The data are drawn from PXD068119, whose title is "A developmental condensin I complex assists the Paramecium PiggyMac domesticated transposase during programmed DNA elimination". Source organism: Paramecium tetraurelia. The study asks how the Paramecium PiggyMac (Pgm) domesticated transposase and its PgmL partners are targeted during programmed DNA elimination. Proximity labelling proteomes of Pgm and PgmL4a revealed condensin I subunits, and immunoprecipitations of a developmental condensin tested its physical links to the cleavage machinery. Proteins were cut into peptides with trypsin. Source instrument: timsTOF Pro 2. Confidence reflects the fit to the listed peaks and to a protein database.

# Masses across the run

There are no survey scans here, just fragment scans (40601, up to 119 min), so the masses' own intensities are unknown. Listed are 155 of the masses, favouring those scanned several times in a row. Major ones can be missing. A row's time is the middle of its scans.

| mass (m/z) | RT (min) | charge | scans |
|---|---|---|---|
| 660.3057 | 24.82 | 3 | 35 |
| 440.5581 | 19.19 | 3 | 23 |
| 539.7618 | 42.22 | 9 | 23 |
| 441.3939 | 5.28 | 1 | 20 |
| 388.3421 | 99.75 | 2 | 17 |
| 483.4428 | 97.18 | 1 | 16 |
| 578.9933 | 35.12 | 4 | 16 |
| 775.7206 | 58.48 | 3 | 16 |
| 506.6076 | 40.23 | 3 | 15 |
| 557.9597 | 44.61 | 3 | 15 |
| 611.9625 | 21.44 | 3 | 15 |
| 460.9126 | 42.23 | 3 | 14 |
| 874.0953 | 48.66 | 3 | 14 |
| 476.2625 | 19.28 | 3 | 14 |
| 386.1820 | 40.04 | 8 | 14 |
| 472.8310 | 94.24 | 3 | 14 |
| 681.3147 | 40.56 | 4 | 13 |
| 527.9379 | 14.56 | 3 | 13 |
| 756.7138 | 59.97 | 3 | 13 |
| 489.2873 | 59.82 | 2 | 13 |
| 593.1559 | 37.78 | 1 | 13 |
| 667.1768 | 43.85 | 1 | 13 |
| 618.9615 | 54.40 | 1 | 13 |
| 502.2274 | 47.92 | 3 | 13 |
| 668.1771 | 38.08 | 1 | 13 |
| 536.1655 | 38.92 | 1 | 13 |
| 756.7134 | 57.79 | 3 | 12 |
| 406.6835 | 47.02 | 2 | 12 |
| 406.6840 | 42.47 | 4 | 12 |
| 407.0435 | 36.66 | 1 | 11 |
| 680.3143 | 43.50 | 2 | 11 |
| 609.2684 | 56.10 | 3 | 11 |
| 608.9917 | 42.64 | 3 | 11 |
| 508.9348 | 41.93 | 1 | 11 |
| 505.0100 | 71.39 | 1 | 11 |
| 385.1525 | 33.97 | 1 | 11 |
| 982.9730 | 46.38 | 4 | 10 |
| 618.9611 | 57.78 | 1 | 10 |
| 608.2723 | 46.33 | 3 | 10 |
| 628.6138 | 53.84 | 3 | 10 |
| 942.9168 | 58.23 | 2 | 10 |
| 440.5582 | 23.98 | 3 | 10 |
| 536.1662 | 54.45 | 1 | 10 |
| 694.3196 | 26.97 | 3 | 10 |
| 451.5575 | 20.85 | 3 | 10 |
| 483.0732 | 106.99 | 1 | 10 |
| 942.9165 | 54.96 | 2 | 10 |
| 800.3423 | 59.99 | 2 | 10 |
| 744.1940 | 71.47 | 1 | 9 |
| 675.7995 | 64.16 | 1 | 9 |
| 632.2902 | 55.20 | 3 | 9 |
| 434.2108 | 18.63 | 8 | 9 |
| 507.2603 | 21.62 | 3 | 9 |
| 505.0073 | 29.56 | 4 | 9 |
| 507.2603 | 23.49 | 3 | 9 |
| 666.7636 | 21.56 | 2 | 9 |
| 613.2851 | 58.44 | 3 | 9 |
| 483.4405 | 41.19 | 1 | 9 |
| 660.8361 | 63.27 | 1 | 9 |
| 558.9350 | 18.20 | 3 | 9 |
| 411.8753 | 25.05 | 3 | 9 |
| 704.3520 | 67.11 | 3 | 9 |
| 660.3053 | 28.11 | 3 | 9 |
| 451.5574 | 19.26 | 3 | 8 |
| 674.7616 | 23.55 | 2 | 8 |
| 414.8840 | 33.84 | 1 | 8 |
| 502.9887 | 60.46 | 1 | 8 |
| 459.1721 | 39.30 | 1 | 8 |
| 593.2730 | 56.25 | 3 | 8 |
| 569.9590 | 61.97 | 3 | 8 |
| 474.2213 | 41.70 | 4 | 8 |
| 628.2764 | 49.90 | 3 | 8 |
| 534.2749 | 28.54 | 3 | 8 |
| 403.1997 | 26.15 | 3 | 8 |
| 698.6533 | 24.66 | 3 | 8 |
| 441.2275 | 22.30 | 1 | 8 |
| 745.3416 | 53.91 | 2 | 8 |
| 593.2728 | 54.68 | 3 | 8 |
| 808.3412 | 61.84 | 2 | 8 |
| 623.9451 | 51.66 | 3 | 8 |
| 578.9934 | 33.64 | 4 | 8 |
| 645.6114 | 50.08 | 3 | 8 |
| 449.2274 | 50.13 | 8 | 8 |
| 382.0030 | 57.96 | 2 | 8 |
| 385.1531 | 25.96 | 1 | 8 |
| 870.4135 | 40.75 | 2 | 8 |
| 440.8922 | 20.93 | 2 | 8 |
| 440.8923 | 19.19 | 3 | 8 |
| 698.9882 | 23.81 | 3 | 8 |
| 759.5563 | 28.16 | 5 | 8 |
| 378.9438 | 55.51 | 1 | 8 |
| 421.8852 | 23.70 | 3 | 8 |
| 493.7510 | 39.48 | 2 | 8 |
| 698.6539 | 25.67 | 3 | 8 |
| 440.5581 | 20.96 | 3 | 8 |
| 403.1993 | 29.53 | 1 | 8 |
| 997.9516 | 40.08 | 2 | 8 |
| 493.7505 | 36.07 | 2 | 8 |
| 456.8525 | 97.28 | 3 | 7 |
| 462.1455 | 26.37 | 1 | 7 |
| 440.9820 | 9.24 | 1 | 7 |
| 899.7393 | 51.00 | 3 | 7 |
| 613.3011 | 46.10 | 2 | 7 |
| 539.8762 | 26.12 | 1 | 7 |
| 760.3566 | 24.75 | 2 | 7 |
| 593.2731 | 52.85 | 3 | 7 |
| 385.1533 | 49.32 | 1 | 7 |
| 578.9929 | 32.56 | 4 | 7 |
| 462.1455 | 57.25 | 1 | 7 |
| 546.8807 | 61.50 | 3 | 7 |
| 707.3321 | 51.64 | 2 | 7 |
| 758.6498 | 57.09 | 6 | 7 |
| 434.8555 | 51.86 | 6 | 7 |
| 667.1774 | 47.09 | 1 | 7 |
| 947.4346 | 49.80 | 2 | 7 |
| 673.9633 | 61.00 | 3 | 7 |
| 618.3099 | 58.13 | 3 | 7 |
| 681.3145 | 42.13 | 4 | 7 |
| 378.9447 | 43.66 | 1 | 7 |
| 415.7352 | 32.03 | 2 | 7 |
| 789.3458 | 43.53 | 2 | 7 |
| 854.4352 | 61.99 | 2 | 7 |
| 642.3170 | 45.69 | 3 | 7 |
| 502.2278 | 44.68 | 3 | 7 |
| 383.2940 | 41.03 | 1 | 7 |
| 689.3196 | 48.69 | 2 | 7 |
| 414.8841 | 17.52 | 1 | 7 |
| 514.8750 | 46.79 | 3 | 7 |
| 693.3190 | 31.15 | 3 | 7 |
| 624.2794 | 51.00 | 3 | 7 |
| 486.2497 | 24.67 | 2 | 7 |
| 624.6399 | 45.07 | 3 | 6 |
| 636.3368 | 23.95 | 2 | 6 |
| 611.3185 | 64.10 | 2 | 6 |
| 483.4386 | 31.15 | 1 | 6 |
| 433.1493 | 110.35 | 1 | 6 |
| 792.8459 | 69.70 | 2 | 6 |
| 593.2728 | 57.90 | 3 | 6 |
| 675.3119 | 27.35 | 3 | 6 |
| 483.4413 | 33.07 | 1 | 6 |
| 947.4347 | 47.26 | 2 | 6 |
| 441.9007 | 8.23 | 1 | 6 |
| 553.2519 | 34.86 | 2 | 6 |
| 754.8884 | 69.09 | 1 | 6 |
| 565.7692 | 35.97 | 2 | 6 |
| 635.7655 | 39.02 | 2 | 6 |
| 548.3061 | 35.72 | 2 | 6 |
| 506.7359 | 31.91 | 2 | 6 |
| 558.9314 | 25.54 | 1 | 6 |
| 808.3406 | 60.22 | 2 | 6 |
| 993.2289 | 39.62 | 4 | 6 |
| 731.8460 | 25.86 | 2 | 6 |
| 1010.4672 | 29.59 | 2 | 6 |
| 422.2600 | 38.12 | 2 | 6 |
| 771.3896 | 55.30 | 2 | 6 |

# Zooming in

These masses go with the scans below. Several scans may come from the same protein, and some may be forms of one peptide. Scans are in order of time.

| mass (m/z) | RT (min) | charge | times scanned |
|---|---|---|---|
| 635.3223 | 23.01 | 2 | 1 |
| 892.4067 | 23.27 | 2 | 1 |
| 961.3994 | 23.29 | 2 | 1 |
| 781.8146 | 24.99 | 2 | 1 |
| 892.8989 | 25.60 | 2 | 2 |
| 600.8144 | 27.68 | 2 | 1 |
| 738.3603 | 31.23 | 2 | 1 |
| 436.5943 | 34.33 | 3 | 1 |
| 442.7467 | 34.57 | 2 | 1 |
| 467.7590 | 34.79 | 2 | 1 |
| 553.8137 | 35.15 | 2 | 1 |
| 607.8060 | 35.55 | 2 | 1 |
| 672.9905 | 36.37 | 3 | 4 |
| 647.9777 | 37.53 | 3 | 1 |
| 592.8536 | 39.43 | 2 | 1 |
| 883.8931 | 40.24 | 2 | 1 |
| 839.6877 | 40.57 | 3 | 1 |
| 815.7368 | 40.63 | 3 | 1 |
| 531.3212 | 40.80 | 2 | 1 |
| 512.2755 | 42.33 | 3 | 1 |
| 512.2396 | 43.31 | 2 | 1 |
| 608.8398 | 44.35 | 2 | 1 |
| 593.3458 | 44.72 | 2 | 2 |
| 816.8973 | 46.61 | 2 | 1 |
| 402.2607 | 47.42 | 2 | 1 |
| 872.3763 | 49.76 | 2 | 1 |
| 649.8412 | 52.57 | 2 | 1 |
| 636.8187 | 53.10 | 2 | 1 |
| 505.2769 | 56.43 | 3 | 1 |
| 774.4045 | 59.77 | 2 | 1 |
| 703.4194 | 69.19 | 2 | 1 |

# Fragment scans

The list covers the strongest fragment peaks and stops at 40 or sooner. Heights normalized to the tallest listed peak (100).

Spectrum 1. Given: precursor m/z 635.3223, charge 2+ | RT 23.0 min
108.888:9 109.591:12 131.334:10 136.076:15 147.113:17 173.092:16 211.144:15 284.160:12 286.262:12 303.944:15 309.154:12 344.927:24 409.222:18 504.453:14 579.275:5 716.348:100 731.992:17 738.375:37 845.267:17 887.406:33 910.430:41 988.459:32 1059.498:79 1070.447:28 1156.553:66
Marked peaks: y6 = 716.348; y8 = 887.406; y9 = 988.459; y10 = 1059.498; y11 = 1156.553; b2 = 211.144; internal AT = 173.092
Best candidate: LPATGNPC[+57.0215]GVQR
Probability: 0.90
Alternative assignments: none found
Source protein: cathepsin L (GSPATT00018304001, A0DM19)

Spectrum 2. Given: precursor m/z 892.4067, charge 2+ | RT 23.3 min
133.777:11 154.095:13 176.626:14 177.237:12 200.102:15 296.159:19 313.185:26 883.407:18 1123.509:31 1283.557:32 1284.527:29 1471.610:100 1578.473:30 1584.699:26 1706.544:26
Marked peaks: y10 = 1123.509; y13 = 1471.610; y14 = 1584.699; b2 = 200.102; b3 = 313.185; b3-NH3 = 296.159
Best candidate: QAISTC[+57.0215]TTNGTNC[+57.0215]VTR
Probability: 0.90
Alternative assignments: none found
Source protein: 51A surface protein (Q94710)

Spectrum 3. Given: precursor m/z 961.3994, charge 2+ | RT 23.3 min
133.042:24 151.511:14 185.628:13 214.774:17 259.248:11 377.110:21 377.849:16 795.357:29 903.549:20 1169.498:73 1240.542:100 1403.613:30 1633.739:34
Marked peaks: y8 = 795.357; y12 = 1169.498; y13 = 1240.542; y14 = 1403.613; internal C[+57.0215]TD = 377.110; imm. C(cam) = 133.042
Best candidate: AAC[+57.0215]TDYADSTAC[+57.0215]GTSTAAK
Probability: 0.60
Alternative assignments: none found
Source protein: 51A surface protein (Q94710), if the peptide is right

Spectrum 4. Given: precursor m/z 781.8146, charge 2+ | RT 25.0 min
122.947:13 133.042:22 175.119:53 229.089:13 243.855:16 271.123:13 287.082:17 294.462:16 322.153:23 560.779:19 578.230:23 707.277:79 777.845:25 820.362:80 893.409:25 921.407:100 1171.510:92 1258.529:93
Marked peaks: y1 = 175.119; y4 = 578.230; y5 = 707.277; y6 = 820.362; y7 = 921.407; y9 = 1171.510; y10 = 1258.529; b3-H2O = 287.082; imm. C(cam) = 133.042
Best candidate: GSC[+57.0215]SSYTIEDQC[+57.0215]R
Probability: 0.99
Alternative assignments: none found
Source protein: 51A surface protein (Q94710)

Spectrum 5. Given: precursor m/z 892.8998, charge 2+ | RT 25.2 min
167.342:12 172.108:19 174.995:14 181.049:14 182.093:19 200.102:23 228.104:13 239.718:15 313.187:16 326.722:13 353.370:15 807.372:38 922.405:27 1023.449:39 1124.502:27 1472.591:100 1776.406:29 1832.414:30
Compared with scan 2, this peptide measures about 0.99 Da heavier. Recurring here: that scan's b2 and b3. Moved by the same mass: scan 2's y10 to 1124.502, y13 to 1472.591.
Marked peaks: y7 = 807.372; y8 = 922.405; y9 = 1023.449; y10 = 1124.502; y13 = 1472.591; b2 = 200.102; b3 = 313.187; b2-H2O = 182.093; a2 = 172.108
Best candidate: QAISTC[+57.0215]TTN[+0.9840]GTNC[+57.0215]VTR
Probability: 0.90
Alternative assignments: none found
Source protein: 51A surface protein (Q94710)

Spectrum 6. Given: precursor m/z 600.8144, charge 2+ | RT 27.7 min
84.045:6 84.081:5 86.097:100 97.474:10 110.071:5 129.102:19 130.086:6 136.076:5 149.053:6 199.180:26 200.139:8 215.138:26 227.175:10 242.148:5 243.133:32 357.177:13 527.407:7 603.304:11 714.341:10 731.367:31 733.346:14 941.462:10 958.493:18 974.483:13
Marked peaks: y5 = 603.304; y6 = 731.367; y8 = 958.493; b2 = 243.133; b3 = 357.177; y1-H2O = 129.102; y1-NH3 = 130.086; y6-NH3 = 714.341; y8-NH3 = 941.462; a2 = 215.138; internal IQ = 242.148; imm. E-H2O = 84.045; imm. K-NH3 = 84.081; imm. L/I = 86.097
Best candidate: IENIQDNINK
Probability: 0.90
Alternative assignments: none found
Source protein: Uncharacterized protein (GSPATT00022774001, A0E2T5)

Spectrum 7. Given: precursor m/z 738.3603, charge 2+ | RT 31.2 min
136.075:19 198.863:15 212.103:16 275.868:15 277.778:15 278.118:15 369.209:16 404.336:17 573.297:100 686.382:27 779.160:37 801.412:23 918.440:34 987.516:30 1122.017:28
Marked peaks: y5 = 573.297; y6 = 686.382; y7 = 801.412; y9 = 987.516; b2 = 278.118; internal NP = 212.103; imm. Y = 136.075
Best candidate: YNPNSVDLPQNSK
Probability: 0.90
Alternative assignments: none found
Source protein: Uncharacterized protein (GSPATT00025884001, A0EE23)

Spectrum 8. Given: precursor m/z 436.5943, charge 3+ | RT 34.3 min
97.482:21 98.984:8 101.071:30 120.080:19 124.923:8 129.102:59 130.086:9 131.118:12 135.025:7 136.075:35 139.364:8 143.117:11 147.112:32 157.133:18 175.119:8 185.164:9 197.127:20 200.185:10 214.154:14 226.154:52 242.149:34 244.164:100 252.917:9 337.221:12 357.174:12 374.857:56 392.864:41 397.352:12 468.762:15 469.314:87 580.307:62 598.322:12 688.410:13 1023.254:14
Marked peaks: y1 = 147.112; y2 = 244.164; y4 = 469.314; b2 = 242.149; b5 = 598.322; y1-H2O = 129.102; y1-NH3 = 130.086; y2-H2O = 226.154; y8-NH3^2 = 468.762; b3-H2O = 337.221; b5-H2O = 580.307; a1 = 101.071; a2 = 214.154; internal LQD = 357.174
Best candidate: QLLQDLQPKPK
Probability: 0.95
Alternative assignments: none found
Source protein: Uncharacterized protein (GSPATT00032965001, A0BX46)

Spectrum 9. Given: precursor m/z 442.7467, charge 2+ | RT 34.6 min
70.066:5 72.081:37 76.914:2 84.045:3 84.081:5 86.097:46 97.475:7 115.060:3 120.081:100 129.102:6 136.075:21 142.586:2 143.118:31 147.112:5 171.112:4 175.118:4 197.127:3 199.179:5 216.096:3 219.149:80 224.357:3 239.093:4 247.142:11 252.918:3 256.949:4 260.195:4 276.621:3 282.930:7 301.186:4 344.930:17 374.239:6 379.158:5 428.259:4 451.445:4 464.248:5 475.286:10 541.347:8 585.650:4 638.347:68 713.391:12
Marked peaks: y1 = 147.112; y2 = 260.195; y4 = 374.239; y5 = 475.286; y6 = 638.347; b2 = 247.142; y1-H2O = 129.102; a2 = 219.149; internal GI-CO = 143.118; internal GI = 171.112; internal TGG = 216.096; internal YTGG = 379.158; imm. V = 72.081; imm. K-NH3 = 84.081; imm. L/I = 86.097; imm. F = 120.081; imm. Y = 136.075
Best candidate: FVYTGGIK
Probability: 0.70
Alternative assignments: none found
Source protein: NOWA1 protein (nowa1, Q5DUI5), if the peptide is right

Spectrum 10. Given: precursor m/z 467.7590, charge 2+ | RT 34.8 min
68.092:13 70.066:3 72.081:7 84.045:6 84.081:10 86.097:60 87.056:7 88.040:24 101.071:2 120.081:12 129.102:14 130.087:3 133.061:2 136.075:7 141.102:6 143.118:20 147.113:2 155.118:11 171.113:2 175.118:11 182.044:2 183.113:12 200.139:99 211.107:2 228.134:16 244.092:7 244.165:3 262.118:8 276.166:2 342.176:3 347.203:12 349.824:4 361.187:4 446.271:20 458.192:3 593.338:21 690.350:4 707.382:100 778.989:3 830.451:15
Marked peaks: y1 = 175.118; y2 = 276.166; y3 = 347.203; y4 = 446.271; y5 = 593.338; y6 = 707.382; b2 = 228.134; b3 = 342.176; y6-NH3 = 690.350; b2-NH3 = 211.107; a1 = 87.056; a2 = 200.139; internal VA-CO = 143.118; internal VA = 171.113; internal NF = 262.118; internal NFV = 361.187; imm. V = 72.081; imm. L/I = 86.097; imm. F = 120.081
Best candidate: NINFVATR
Probability: 0.99
Alternative assignments: none found
Source protein: PHD-type domain-containing protein (GSPATT00011606001, A0CYY8)

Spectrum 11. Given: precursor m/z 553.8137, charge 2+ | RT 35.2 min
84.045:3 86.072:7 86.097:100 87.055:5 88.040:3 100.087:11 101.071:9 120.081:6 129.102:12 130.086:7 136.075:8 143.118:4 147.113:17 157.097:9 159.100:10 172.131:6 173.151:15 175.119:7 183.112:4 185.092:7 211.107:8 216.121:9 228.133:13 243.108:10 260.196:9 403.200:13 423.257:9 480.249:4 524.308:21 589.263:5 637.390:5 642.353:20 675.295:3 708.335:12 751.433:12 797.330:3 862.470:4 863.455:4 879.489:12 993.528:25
Marked peaks: y1 = 147.113; y2 = 260.196; y3 = 423.257; y4 = 524.308; y5 = 637.390; y6 = 751.433; y7 = 879.489; y8 = 993.528; b2 = 228.133; y1-H2O = 129.102; y1-NH3 = 130.086; y7-NH3 = 862.470; b2-NH3 = 211.107; internal NQ = 243.108; imm. Q-NH3 = 84.045; imm. L/I = 86.097; imm. N = 87.055; imm. Q = 101.071; imm. Y = 136.075
Best candidate: INQNITYLK
Probability: 0.99
Alternative assignments: none found
Source protein: Ribosomal protein eL8/eL30/eS12/Gadd45 domain-containing protein (GSPATT00006003001, A0C033)

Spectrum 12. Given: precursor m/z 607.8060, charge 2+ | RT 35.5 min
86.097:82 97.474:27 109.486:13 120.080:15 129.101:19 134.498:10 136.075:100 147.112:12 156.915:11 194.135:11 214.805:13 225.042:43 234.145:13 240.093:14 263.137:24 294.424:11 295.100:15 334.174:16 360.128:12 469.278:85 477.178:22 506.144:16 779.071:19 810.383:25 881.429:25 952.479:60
Marked peaks: y1 = 147.112; y2 = 234.145; y9 = 881.429; y10 = 952.479; b2 = 263.137; b3 = 334.174; y1-H2O = 129.101; imm. F = 120.080; imm. Y = 136.075
Best candidate: VYAAGSADFVSK
Probability: 0.80
Alternative assignments: none found
Source protein: Uncharacterized protein (GSPATT00031501001, A0BRV3), if the peptide is right

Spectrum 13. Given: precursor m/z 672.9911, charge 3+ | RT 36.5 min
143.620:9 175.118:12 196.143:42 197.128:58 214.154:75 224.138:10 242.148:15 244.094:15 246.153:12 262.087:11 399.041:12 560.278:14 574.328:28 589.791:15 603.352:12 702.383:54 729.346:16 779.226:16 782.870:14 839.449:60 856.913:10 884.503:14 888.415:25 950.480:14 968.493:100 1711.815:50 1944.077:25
Marked peaks: y1 = 175.118; y2 = 246.153; y5 = 574.328; y6 = 702.383; y7 = 839.449; y8 = 968.493; y12^2 = 729.346; y15^2 = 888.415; b2 = 242.148; b5 = 560.278; y8-H2O = 950.480; y10-NH3^2 = 589.791; y15-CH4SO = 1711.815; b2-H2O = 224.138; a2 = 214.154; internal DQ = 244.094
Best candidate: QIFGNM[+15.9949]DQVEHQSLQAR
Probability: 0.99
Alternative assignments: none found
Source protein: NOWA1 protein (nowa1, Q5DUI5)

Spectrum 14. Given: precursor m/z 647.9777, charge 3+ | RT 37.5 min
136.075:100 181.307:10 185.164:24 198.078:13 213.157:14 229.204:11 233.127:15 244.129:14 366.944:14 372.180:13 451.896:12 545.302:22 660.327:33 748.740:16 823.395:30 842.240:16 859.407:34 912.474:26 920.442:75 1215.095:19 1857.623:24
Marked peaks: y5 = 545.302; y6 = 660.327; y7 = 823.395; y8 = 920.442; b8 = 859.407; y2-NH3 = 244.129; imm. Y = 136.075
Best candidate: N[+0.9840]GLTTDKQYPYDGVQNK
Probability: 0.90
Alternative assignments: none found
Source protein: cathepsin L (GSPATT00018304001, A0DM19)

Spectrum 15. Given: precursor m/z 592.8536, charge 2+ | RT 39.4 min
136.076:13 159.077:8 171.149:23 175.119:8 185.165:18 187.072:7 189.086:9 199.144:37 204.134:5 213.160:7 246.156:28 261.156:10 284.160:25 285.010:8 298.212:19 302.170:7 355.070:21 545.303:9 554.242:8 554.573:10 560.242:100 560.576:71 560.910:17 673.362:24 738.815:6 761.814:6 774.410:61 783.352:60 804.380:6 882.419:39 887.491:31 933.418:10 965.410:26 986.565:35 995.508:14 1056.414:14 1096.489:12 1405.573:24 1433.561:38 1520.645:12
Marked peaks: y2 = 204.134; y6 = 545.303; y8 = 673.362; y9 = 774.410; y10 = 887.491; y11 = 986.565; b2 = 199.144; b3 = 298.212; a2 = 171.149
Best candidate: VVVITGAGNGLGK
Probability: 0.99
Alternative assignments: none found
Source protein: Ketoreductase domain-containing protein (GSPATT00022802001, A0E2W3)

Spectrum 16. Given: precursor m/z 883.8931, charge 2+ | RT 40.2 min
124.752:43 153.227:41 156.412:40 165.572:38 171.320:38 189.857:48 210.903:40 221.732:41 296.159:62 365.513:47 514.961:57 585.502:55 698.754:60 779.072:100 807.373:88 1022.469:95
Marked peaks: y7 = 807.373; y9 = 1022.469; b3 = 296.159
Best candidate: [-17.0265]-QAISTC[+57.0215]TTNGTNC[+57.0215]VTR
Probability: 0.60
Alternative assignments: none found
Source protein: 51A surface protein (Q94710), if the peptide is right

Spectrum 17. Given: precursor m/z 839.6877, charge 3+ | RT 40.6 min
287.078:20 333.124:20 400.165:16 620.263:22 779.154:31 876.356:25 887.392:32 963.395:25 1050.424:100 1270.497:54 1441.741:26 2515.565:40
Marked peaks: y7 = 876.356; y8 = 963.395; y9 = 1050.424; y11 = 1270.497; b3 = 333.124; b8 = 887.392
Best candidate: TAC[+57.0215]VQQQALC[+57.0215]SGYSSAM[+15.9949]TSC[+57.0215]YK
Probability: 0.90
Alternative assignments: none found
Source protein: 51A surface protein (Q94710)

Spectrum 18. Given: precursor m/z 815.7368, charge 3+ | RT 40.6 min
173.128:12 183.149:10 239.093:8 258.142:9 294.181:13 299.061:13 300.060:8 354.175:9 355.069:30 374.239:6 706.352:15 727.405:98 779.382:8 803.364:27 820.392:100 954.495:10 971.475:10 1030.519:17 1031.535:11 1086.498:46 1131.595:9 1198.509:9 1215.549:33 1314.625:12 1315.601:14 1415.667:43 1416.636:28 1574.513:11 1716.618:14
Marked peaks: y3 = 374.239; y6 = 727.405; y8 = 971.475; y9 = 1086.498; y10 = 1215.549; y11 = 1314.625; y12 = 1415.667; b6 = 706.352; b7 = 820.392; b9 = 1030.519; b10 = 1131.595; y2-NH3 = 258.142; y10-NH3 = 1198.509; b7-NH3 = 803.364; internal PQQ = 354.175
Best candidate: KTNTFNNPITVEDDEPQQVQK
Probability: 0.90
Alternative assignments: none found
Source protein: PHD-type domain-containing protein (GSPATT00011606001, A0CYY8)

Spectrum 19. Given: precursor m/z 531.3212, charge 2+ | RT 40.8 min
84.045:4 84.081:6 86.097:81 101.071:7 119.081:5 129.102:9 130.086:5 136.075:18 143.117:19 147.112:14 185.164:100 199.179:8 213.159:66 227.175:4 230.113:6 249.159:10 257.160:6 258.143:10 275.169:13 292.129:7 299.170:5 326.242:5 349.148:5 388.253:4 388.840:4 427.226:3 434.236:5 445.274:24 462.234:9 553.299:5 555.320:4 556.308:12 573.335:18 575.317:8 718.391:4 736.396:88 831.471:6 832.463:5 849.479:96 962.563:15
Marked peaks: y1 = 147.112; y2 = 275.169; y3 = 388.253; y4 = 445.274; y5 = 573.335; y6 = 736.396; y7 = 849.479; y8 = 962.563; b2 = 213.159; b3 = 326.242; y1-H2O = 129.102; y1-NH3 = 130.086; y2-H2O = 257.160; y2-NH3 = 258.143; y5-NH3 = 556.308; a2 = 185.164; internal LI-CO = 199.179; internal LI = 227.175; internal YQ = 292.129; internal QGI = 299.170; internal YQG = 349.148; internal QGIQ = 427.226; internal IYQG = 462.234; imm. Q-NH3 = 84.045; imm. K-NH3 = 84.081; imm. L/I = 86.097; imm. Q = 101.071; imm. Y = 136.075
Best candidate: VLIYQGIQK
Probability: 0.99
Alternative assignments: none found
Source protein: Uncharacterized protein (GSPATT00022774001, A0E2T5)

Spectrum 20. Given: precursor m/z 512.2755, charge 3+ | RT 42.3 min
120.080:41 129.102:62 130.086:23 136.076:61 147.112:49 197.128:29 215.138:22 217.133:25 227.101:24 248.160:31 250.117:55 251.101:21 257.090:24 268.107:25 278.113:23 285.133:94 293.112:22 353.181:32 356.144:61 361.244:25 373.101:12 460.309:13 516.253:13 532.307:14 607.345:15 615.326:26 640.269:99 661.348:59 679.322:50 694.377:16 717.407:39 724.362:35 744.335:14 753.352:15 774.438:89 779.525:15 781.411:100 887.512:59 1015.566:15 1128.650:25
Marked peaks: y1 = 147.112; y4 = 532.307; y5 = 661.348; y6 = 774.438; y7 = 887.512; y8 = 1015.566; y9 = 1128.650; b2 = 278.113; y1-H2O = 129.102; y1-NH3 = 130.086; a2 = 250.117; imm. Y = 136.076
Best candidate: NYEIQILEEQKK
Probability: 0.99
Alternative assignments: none found
Source protein: Uncharacterized protein (GSPATT00022774001, A0E2T5)
Further peaks fit a co-eluting peptide: FHPEEISSM[+15.9949]VLTK [z=3] - y2 = 248.160; b2 = 285.133; y3 = 361.244; y4 = 460.309; y5 = 607.345; b5 = 640.269; y6 = 694.377; b6 = 753.352; y7 = 781.411

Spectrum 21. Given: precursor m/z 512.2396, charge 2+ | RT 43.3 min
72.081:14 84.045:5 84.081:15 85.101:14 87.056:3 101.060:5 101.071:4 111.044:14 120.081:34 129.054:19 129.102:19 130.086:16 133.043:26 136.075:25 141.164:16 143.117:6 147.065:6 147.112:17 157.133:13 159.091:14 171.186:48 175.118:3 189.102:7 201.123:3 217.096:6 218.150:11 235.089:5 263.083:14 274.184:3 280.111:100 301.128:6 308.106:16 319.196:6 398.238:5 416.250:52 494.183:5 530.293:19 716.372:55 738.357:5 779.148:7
Marked peaks: y1 = 147.112; y2 = 218.150; y3 = 319.196; y4 = 416.250; y5 = 530.293; y6 = 716.372; b2 = 308.106; b3 = 494.183; y1-H2O = 129.102; y1-NH3 = 130.086; y2-NH3 = 201.123; y4-H2O = 398.238; a1 = 133.043; a2 = 280.111; internal WN = 301.128; imm. K-NH3 = 84.081; imm. N = 87.056; imm. F = 120.081; imm. W = 159.091
Best candidate: C[+57.0215]FWNPTAK
Probability: 0.99
Alternative assignments: none found
Source protein: 51A surface protein (Q94710)

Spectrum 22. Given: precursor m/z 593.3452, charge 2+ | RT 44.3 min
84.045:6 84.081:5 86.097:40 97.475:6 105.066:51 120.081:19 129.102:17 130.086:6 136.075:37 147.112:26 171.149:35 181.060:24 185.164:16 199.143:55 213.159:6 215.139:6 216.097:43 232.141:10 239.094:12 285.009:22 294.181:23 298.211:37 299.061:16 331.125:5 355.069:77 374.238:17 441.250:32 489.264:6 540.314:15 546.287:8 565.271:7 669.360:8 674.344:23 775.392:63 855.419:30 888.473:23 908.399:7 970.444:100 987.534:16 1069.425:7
Relative to scan 15, the neutral mass is about 0.98 Da heavier. Recurring here: that scan's b2 and b3. Shifted by that mass: that scan's y6 to 546.287, y8 to 674.344, y9 to 775.392, y10 to 888.473, y11 to 987.534.
Marked peaks: y1 = 147.112; y4 = 374.238; y5 = 489.264; y6 = 546.287; y8 = 674.344; y9 = 775.392; y10 = 888.473; y11 = 987.534; b2 = 199.143; b3 = 298.211; y1-H2O = 129.102; y1-NH3 = 130.086; a2 = 171.149; imm. K-NH3 = 84.081; imm. L/I = 86.097
Best candidate: VVVITGAGN[+0.9840]GLGK
Probability: 0.99
Alternative assignments: none found
Source protein: Ketoreductase domain-containing protein (GSPATT00022802001, A0E2W3)

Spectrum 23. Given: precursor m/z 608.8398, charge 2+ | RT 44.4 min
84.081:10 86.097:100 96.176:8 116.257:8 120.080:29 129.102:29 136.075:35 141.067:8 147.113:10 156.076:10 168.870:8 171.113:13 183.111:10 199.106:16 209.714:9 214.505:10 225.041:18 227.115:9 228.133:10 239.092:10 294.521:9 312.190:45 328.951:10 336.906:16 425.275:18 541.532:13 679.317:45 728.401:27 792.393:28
Marked peaks: y7 = 679.317; y8 = 792.393; b2 = 199.106; b3 = 312.190; b4 = 425.275; y8-CH4SO = 728.401; a2 = 171.113; imm. L/I = 86.097
Best candidate: TPILLGATAGM[+15.9949]R
Probability: 0.90
Alternative assignments: none found
Source protein: Uncharacterized protein (GSPATT00031501001, A0BRV3)

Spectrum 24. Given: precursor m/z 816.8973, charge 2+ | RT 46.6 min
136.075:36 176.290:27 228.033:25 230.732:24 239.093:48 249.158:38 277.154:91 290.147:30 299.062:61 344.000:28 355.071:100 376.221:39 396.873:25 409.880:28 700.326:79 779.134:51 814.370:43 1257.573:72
Marked peaks: y2 = 290.147; y6 = 700.326; y7 = 814.370; y11 = 1257.573; b2 = 277.154; b3 = 376.221; a2 = 249.158; imm. Y = 136.075
Best candidate: YLVIDNTNPTPDDR
Probability: 0.90
Alternative assignments: none found
Source protein: Uncharacterized protein (GSPATT00025721001, A0EDL1)

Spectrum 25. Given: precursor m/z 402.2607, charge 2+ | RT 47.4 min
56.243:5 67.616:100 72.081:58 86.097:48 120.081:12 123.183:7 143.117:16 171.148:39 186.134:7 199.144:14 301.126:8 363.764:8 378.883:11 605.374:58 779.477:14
Marked peaks: y5 = 605.374; b2 = 199.144; a2 = 171.148; imm. V = 72.081; imm. L/I = 86.097; imm. F = 120.081
Best candidate: VVAVFLR
Probability: 0.60
Alternative assignments: none found
Source protein: Cell division control protein 73 C-terminal domain-containing protein (GSPATT00001059001, A0CKM8), if the peptide is right

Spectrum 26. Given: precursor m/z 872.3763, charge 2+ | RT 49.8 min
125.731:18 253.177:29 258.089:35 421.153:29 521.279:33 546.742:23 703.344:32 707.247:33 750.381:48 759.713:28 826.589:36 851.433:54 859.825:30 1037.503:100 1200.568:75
Marked peaks: y4 = 521.279; y7 = 750.381; y8 = 851.433; y9 = 1037.503; y10 = 1200.568; b6 = 707.247; internal PC[+57.0215] = 258.089; internal PC[+57.0215]Y = 421.153
Best candidate: NGDPC[+57.0215]YWTGTAC[+57.0215]ITK
Probability: 0.90
Alternative assignments: none found
Source protein: 51A surface protein (Q94710)

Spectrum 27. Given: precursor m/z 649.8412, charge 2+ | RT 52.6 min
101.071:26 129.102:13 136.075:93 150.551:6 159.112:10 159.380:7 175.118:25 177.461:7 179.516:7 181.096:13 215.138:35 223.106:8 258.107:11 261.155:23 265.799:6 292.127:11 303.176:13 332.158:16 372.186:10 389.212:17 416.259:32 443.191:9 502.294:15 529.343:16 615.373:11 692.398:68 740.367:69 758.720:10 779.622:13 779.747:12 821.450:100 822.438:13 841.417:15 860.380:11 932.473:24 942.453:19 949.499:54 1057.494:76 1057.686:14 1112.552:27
Marked peaks: y1 = 175.118; y2 = 303.176; y3 = 416.259; y4 = 529.343; y5 = 692.398; y6 = 821.450; y7 = 949.499; y7-NH3 = 932.473; b3-H2O = 332.158; a2 = 159.112; internal QE = 258.107; internal YQ = 292.127; imm. Q = 101.071; imm. Y = 136.075
Best candidate: VSYQEYLLQR
Probability: 0.99
Alternative assignments: none found
Source protein: NF-kappa-B-activating protein C-terminal domain-containing protein (GSPATT00014723001, A0D9S5)

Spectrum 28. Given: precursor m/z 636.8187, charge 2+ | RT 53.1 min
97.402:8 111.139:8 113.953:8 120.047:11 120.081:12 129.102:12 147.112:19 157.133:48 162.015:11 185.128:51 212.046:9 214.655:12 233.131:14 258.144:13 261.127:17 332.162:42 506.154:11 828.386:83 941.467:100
Marked peaks: y1 = 147.112; y6 = 828.386; y7 = 941.467; b2 = 185.128; b3 = 332.162; y1-H2O = 129.102; y2-NH3 = 258.144; a2 = 157.133; internal LM[+15.9949]-CO = 233.131; internal LM[+15.9949] = 261.127; imm. F = 120.081
Best candidate: ALM[+15.9949]IFNYEQK
Probability: 0.90
Alternative assignments: none found
Source protein: NF-kappa-B-activating protein C-terminal domain-containing protein (GSPATT00014723001, A0D9S5)

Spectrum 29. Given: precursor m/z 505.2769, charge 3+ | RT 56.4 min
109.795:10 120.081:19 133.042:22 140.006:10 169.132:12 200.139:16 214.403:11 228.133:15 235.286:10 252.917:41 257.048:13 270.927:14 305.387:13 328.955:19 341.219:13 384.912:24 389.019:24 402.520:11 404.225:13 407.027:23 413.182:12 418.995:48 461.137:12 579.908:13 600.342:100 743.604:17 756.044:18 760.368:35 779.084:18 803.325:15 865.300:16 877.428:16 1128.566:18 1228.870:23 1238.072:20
Marked peaks: y4 = 404.225; y6 = 600.342; y7 = 760.368; b2 = 228.133; b3 = 341.219; a2 = 200.139; imm. C(cam) = 133.042
Best candidate: NILVNSIC[+57.0215]PVAASR
Probability: 0.90
Alternative assignments: none found
Source protein: Ketoreductase domain-containing protein (GSPATT00022802001, A0E2W3)

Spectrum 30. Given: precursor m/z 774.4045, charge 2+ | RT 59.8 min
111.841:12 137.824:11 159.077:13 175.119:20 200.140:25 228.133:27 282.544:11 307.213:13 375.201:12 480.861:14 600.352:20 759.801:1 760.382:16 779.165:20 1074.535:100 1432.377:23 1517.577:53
Marked peaks: y1 = 175.119; y6 = 600.352; y7 = 760.382; y10 = 1074.535; b2 = 228.133; b3 = 375.201; a2 = 200.140; internal AS = 159.077
Best candidate: NIFVNSIC[+57.0215]PVAASR
Probability: 0.90
Alternative assignments: none found
Source protein: a variant or close relative of Ketoreductase domain-containing protein (GSPATT00022802001, A0E2W3)

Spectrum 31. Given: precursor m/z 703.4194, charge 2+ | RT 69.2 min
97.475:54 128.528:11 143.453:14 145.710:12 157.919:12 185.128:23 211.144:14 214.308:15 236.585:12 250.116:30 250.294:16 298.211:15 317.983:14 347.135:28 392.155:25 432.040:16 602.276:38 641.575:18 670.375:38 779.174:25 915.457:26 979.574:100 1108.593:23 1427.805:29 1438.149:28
Marked peaks: y6 = 670.375; y9 = 979.574; b2 = 185.128; b3 = 298.211
Best candidate: IAIEPLVPSELPK
Probability: 0.90
Alternative assignments: none found
Source protein: Tr-type G domain-containing protein (GSPATT00032471001, A0BVQ2)

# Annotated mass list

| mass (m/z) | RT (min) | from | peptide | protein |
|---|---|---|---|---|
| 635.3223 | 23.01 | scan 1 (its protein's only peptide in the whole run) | LPATGNPC[+57.0215]GVQR | cathepsin L (A0DM19) (rests on one peptide) |
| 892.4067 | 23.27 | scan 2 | QAISTC[+57.0215]TTNGTNC[+57.0215]VTR | 51A surface protein (Q94710) |
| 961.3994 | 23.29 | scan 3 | AAC[+57.0215]TDYADSTAC[+57.0215]GTSTAAK (uncertain) | 51A surface protein (Q94710), if the peptide is right |
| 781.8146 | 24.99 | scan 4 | GSC[+57.0215]SSYTIEDQC[+57.0215]R | 51A surface protein (Q94710) |
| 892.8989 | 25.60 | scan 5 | QAISTC[+57.0215]TTN[+0.9840]GTNC[+57.0215]VTR | 51A surface protein (Q94710) |
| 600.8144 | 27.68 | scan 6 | IENIQDNINK | Uncharacterized protein (A0E2T5) |
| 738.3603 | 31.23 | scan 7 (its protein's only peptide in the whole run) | YNPNSVDLPQNSK | Uncharacterized protein (A0EE23) (rests on one peptide) |
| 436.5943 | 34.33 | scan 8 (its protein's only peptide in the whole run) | QLLQDLQPKPK | Uncharacterized protein (A0BX46) (rests on one peptide) |
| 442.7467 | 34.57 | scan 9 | FVYTGGIK (uncertain) | nowa1, if the peptide is right |
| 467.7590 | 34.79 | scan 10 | NINFVATR | PHD-type domain-containing protein (A0CYY8) |
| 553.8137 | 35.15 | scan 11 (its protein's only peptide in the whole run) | INQNITYLK | Ribosomal protein eL8/eL30/eS12/Gadd45 domain-containing protein (A0C033) (rests on one peptide) |
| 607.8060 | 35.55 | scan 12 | VYAAGSADFVSK (uncertain) | Uncharacterized protein (A0BRV3), if the peptide is right |
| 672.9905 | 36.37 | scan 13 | QIFGNM[+15.9949]DQVEHQSLQAR | nowa1 |
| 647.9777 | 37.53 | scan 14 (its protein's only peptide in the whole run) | N[+0.9840]GLTTDKQYPYDGVQNK | cathepsin L (A0DM19) (rests on one peptide) |
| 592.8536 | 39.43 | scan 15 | VVVITGAGNGLGK | Ketoreductase domain-containing protein (A0E2W3) |
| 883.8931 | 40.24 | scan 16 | [-17.0265]-QAISTC[+57.0215]TTNGTNC[+57.0215]VTR (uncertain) | 51A surface protein (Q94710), if the peptide is right |
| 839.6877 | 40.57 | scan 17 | TAC[+57.0215]VQQQALC[+57.0215]SGYSSAM[+15.9949]TSC[+57.0215]YK | 51A surface protein (Q94710) |
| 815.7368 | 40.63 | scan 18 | KTNTFNNPITVEDDEPQQVQK | PHD-type domain-containing protein (A0CYY8) |
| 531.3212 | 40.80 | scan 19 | VLIYQGIQK | Uncharacterized protein (A0E2T5) |
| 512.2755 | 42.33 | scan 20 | NYEIQILEEQKK | Uncharacterized protein (A0E2T5) |
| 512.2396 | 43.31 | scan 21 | C[+57.0215]FWNPTAK | 51A surface protein (Q94710) |
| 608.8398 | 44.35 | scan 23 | TPILLGATAGM[+15.9949]R | Uncharacterized protein (A0BRV3) |
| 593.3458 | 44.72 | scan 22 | VVVITGAGN[+0.9840]GLGK | Ketoreductase domain-containing protein (A0E2W3) |
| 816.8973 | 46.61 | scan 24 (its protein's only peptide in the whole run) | YLVIDNTNPTPDDR | Uncharacterized protein (A0EDL1) (rests on one peptide) |
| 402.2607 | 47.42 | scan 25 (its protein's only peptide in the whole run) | VVAVFLR (uncertain) | Cell division control protein 73 C-terminal domain-containing protein (A0CKM8), if the peptide is right (rests on one peptide) |
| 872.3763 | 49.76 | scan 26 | NGDPC[+57.0215]YWTGTAC[+57.0215]ITK | 51A surface protein (Q94710) |
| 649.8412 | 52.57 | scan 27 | VSYQEYLLQR | NF-kappa-B-activating protein C-terminal domain-containing protein (A0D9S5) |
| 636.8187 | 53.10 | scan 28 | ALM[+15.9949]IFNYEQK | NF-kappa-B-activating protein C-terminal domain-containing protein (A0D9S5) |
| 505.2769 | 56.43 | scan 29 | NILVNSIC[+57.0215]PVAASR | Ketoreductase domain-containing protein (A0E2W3) |
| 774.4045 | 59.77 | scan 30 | NIFVNSIC[+57.0215]PVAASR | a variant or close relative of Ketoreductase domain-containing protein (A0E2W3) |
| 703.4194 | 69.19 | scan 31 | IAIEPLVPSELPK | Tr-type G domain-containing protein (A0BVQ2) |

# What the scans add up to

- Scans 1 and 14: 2 peptides of cathepsin L (GSPATT00018304001, A0DM19). These scans cover residues 190-206 and 295-306 of its 314 residues.
- Scans 2, 4, 5, 17, 21 and 26: 5 peptides of 51A surface protein (Q94710). These scans cover residues 1608-1629, 1806-1813, 1861-1873, 2029-2043 and 2090-2105 of its 2717 residues. Scans 3 and 16 may belong here too.
- Scans 6, 19 and 20: 3 peptides of Uncharacterized protein (GSPATT00022774001, A0E2T5). These scans cover residues 124-133, 185-196 and 347-355 of its 498 residues.
- Scans 10 and 18: 2 peptides of PHD-type domain-containing protein (GSPATT00011606001, A0CYY8). These scans cover residues 87-107 and 244-251 of its 359 residues.
- Scans 15, 22, 29 and 30: 3 peptides of Ketoreductase domain-containing protein (GSPATT00022802001, A0E2W3) or of its close relatives.
- Scans 27 and 28: 2 peptides of NF-kappa-B-activating protein C-terminal domain-containing protein (GSPATT00014723001, A0D9S5). These scans cover residues 31-40 and 271-280 of its 305 residues.